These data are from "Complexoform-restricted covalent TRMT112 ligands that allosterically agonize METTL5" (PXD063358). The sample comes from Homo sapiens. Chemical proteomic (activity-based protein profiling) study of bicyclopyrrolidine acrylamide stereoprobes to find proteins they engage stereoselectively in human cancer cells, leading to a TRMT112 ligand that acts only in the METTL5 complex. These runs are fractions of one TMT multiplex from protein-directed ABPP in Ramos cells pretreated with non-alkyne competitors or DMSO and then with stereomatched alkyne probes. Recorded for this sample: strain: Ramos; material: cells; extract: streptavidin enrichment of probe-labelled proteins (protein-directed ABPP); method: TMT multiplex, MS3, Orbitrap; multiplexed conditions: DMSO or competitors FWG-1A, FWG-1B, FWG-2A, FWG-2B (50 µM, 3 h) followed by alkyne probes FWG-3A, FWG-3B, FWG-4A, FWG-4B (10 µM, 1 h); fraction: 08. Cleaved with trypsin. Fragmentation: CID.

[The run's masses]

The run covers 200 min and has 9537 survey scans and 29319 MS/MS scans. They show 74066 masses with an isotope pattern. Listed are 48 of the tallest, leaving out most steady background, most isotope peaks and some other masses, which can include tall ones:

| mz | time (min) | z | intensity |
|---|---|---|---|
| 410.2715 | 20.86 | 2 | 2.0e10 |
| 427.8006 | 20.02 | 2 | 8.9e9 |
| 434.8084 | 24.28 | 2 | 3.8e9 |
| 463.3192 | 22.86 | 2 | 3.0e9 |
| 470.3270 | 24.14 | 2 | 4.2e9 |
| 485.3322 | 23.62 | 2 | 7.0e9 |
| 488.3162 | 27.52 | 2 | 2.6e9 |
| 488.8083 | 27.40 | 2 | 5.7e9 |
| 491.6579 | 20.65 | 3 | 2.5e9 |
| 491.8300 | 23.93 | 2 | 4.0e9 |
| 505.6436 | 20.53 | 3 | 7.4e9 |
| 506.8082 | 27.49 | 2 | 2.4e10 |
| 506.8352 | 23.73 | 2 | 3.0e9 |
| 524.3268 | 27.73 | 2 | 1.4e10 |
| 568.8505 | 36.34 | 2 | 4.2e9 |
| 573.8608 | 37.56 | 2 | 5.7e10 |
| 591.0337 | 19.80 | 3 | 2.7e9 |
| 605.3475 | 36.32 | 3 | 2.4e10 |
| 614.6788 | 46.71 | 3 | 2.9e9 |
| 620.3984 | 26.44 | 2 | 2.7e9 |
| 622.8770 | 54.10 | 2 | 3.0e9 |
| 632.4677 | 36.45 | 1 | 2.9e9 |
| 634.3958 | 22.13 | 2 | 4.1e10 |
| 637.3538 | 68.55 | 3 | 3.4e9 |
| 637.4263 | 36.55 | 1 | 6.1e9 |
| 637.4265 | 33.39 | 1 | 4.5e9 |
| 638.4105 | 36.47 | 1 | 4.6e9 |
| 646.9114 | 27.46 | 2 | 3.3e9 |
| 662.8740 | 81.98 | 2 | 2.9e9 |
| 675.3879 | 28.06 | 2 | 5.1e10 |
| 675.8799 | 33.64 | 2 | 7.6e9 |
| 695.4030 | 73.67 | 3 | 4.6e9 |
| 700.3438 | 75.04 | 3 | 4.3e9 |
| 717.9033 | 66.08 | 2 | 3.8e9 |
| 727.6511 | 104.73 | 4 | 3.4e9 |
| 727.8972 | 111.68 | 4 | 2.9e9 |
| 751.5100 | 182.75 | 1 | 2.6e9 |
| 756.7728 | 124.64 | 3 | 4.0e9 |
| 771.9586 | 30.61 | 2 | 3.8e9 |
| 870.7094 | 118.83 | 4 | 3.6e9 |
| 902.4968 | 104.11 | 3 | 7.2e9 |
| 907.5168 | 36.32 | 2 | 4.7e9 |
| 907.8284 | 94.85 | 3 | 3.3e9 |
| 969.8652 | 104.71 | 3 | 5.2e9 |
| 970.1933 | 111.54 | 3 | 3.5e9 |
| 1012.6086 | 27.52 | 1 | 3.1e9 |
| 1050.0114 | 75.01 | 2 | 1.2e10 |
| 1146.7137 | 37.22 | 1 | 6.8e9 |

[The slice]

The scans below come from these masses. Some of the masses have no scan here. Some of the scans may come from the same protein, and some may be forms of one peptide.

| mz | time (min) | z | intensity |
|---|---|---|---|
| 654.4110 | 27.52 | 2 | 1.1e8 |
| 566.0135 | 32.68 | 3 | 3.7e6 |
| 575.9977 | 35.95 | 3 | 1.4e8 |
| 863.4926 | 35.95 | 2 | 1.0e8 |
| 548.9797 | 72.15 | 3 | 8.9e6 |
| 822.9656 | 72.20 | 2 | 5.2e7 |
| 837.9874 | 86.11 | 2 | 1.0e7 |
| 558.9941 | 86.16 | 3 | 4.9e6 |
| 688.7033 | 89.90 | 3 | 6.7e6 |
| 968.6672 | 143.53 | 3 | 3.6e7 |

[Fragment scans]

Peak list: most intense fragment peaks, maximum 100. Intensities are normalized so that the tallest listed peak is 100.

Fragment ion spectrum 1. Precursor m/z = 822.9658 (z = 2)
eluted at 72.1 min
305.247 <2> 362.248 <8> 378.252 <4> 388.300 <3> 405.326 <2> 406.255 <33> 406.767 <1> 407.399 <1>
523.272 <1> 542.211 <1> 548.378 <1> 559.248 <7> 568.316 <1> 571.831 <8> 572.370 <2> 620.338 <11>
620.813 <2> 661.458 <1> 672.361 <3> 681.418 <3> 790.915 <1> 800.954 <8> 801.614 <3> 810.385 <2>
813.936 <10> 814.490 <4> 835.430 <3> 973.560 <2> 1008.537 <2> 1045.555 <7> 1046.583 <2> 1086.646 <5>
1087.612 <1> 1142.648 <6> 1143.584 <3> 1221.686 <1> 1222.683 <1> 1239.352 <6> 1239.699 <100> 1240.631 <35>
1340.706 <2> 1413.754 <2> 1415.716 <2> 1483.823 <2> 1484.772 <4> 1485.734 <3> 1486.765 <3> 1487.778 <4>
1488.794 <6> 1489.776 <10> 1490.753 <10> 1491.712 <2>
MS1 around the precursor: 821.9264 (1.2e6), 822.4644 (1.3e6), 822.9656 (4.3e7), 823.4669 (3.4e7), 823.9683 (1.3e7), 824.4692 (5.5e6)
Annotation: 378.252 is a1, 406.255 is b1, 523.272 is y9²⁺, 568.316 is int(PPPLY), 571.831 is y10²⁺, 572.370 is a3, 620.338 is y11²⁺, 672.361 is y6, 813.936 is p-H2O²⁺, 835.430 is y7, 973.560 is b6, 1045.555 is y9, 1086.646 is b7, 1142.648 is y10, 1221.686 is y11-H2O, 1222.683 is y11-NH3, 1239.699 is y11, 1413.754 is b10
Possible identities:
* (tmtpro)-TPPPLYLPTEGR [99%]

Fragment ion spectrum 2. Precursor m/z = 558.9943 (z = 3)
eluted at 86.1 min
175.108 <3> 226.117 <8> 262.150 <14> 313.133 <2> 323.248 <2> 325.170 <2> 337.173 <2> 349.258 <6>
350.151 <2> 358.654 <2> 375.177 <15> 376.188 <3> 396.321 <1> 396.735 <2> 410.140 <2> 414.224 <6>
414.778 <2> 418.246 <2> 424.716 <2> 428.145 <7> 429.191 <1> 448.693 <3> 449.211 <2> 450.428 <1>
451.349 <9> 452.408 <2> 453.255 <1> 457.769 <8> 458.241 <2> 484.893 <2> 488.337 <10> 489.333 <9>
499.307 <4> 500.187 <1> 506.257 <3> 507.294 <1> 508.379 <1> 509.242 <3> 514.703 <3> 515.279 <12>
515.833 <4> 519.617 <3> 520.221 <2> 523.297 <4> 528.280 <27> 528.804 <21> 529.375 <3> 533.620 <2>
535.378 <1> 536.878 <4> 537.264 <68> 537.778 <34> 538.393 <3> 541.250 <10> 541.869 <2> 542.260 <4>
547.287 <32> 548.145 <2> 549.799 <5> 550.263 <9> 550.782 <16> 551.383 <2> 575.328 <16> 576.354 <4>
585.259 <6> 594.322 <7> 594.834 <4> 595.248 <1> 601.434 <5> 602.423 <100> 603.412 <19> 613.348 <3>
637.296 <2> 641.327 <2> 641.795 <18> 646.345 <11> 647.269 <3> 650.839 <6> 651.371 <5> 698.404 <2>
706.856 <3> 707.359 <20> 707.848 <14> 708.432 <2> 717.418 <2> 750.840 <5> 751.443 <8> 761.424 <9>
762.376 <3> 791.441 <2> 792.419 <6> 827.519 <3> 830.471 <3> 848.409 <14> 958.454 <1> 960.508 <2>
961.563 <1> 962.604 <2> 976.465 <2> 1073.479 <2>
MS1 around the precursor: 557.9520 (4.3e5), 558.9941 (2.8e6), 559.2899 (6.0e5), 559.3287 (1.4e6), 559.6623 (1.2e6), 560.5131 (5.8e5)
Annotation: 262.150 is y2, 424.716 is y8²⁺, 488.337 is y4, 489.333 is b2, 528.280 is y10-H2O²⁺, 537.264 is y10²⁺, 602.423 is b3, 761.424 is y7, 827.519 is b5
Possible identities:
* (tmtpro)-LALPQSDASLLSR [99%]

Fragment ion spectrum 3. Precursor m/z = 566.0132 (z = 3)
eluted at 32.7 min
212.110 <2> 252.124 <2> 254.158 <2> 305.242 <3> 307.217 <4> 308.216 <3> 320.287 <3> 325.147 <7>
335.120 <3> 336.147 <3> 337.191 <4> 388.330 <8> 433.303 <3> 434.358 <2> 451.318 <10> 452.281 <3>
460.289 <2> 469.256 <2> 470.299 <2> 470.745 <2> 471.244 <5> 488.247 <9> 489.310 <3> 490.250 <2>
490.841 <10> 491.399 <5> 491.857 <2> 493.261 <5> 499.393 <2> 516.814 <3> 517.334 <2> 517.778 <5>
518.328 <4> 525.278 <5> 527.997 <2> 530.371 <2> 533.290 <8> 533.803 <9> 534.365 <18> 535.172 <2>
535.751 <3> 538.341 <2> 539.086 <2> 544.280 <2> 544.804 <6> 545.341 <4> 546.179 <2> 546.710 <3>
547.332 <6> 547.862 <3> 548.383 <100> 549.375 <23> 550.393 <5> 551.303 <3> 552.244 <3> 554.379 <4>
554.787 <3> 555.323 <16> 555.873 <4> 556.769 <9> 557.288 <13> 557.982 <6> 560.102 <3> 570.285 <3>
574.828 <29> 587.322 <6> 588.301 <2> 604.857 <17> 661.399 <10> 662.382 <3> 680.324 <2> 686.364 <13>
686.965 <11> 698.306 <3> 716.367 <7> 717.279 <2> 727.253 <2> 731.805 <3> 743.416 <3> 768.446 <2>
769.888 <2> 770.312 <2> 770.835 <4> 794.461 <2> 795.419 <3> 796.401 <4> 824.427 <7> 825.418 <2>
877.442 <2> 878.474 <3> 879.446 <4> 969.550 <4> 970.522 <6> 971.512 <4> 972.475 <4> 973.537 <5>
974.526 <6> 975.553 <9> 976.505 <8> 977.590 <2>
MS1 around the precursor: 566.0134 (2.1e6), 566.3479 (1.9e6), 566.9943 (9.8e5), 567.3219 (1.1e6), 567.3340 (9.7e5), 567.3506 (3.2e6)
Annotation: 212.110 is b2, 451.318 is y1, 488.247 is b4, 490.841 is y3²⁺, 527.997 is y8³⁺, 530.371 is y2-H2O, 548.383 is y2, 570.285 is b5-NH3, 574.828 is b7²⁺, 587.322 is b5, 716.367 is b6
Possible identities:
* NPLYVEK(tmtpro)PK(tmtpro) [99%]

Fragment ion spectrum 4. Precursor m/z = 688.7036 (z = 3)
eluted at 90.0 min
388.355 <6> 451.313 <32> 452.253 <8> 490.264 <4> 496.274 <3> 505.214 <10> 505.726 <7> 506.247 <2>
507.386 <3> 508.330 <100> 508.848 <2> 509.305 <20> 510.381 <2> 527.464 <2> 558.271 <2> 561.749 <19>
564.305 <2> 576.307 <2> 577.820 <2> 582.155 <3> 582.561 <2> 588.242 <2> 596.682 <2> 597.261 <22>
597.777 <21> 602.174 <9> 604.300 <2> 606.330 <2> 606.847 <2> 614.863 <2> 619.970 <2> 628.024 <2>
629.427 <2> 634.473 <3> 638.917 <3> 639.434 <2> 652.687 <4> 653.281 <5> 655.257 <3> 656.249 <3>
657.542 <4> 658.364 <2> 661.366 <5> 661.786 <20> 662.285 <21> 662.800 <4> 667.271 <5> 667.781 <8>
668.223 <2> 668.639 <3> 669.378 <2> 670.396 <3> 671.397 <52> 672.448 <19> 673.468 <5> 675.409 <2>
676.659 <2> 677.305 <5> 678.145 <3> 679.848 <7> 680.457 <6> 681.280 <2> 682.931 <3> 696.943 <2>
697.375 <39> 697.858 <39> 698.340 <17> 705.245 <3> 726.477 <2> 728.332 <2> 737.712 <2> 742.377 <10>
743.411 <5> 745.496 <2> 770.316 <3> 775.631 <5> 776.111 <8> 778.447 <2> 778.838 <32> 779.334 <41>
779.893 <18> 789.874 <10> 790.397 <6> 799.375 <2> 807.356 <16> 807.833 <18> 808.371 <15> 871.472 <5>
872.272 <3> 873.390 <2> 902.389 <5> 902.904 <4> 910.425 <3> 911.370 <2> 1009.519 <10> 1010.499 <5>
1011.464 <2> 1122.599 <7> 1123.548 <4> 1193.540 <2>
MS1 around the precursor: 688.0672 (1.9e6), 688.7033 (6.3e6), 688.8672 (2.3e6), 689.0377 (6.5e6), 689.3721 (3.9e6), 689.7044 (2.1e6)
Annotation: 451.313 is y1, 452.253 is b1, 508.330 is y2, 577.820 is y8²⁺, 671.397 is y3, 871.472 is y5, 910.425 is b5, 1009.519 is b6, 1122.599 is b7
Possible identities:
* (tmtpro)-M(ox)MTPEVLAEAYGK(tmtpro) [90%]
* (tmtpro)-MM(ox)TPEVLAEAYGK(tmtpro) [10%]
The doubt is over which residue is modified.

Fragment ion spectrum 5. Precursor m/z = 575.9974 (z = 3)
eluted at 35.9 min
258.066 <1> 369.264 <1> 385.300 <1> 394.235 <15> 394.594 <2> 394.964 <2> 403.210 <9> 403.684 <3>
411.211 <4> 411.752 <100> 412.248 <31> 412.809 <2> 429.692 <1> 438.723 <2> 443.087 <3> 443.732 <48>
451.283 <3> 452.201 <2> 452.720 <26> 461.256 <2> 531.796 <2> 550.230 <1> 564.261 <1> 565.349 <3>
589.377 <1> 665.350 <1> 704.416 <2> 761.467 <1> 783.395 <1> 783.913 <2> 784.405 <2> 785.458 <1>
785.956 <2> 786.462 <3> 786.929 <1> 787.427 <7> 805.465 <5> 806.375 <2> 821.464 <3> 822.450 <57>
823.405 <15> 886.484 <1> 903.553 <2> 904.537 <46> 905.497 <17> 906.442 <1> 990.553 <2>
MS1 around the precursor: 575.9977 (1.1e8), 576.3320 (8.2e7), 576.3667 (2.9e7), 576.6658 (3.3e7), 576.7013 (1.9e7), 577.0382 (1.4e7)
Annotation: 403.210 is y4-NH3²⁺, 461.256 is y5²⁺, 565.349 is y2, 704.416 is b4, 805.465 is b5, 822.450 is y4, 904.537 is b6
Possible identities:
* (tmtpro)-LGTQTVPC(cam)NK(tmtpro) [90%]

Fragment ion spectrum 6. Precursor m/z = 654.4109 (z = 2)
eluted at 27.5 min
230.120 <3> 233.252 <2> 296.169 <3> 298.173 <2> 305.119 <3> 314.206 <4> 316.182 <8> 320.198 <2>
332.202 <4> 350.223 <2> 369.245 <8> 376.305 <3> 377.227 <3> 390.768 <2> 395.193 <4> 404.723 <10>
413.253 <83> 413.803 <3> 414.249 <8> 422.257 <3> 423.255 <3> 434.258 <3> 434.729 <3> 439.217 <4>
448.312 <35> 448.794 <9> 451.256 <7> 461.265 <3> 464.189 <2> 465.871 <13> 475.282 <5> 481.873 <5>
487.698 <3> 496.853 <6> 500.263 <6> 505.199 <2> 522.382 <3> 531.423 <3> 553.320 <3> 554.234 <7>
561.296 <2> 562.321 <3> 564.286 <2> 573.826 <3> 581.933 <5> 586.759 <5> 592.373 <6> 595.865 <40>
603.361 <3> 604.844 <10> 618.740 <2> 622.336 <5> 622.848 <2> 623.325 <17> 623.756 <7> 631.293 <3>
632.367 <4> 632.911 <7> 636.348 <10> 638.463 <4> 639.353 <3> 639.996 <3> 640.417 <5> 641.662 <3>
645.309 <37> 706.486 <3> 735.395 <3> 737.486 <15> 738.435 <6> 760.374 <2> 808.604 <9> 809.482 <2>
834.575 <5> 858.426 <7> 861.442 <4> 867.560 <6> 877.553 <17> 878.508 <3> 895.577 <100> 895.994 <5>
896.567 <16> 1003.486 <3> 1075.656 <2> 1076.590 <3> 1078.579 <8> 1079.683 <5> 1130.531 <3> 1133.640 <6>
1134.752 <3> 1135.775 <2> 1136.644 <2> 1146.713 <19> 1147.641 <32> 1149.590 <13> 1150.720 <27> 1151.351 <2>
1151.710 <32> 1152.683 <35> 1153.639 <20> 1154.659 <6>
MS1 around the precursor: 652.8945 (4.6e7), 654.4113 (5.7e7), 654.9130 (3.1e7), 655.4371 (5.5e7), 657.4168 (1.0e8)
Annotation: 298.173 is y3-H2O, 316.182 is y3, 500.263 is y5, 595.865 is b6²⁺, 867.560 is a3, 877.553 is b3-H2O, 895.577 is b3, 896.567 is b3 iso1
Possible identities:
* (tmtpro)-K(tmtpro)ASPPTV [98%]

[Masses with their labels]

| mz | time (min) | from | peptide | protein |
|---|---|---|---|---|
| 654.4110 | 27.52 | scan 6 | (tmtpro)-K(tmtpro)ASPPTV | NPEPPS |
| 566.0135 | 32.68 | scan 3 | NPLYVEK(tmtpro)PK(tmtpro) | MTMR12 |
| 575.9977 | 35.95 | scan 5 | (tmtpro)-LGTQTVPC(cam)NK(tmtpro) | CD38 |
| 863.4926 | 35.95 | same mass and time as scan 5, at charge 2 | (tmtpro)-LGTQTVPC(cam)NK(tmtpro) | CD38 |
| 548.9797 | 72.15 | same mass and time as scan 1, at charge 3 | (tmtpro)-TPPPLYLPTEGR | MEF2B |
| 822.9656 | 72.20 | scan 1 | (tmtpro)-TPPPLYLPTEGR | MEF2B |
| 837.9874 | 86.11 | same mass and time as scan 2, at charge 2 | (tmtpro)-LALPQSDASLLSR | HEATR1 |
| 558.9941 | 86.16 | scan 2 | (tmtpro)-LALPQSDASLLSR | HEATR1 |
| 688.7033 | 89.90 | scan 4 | (tmtpro)-M(ox)MTPEVLAEAYGK(tmtpro) (site uncertain) | NT5DC1 |
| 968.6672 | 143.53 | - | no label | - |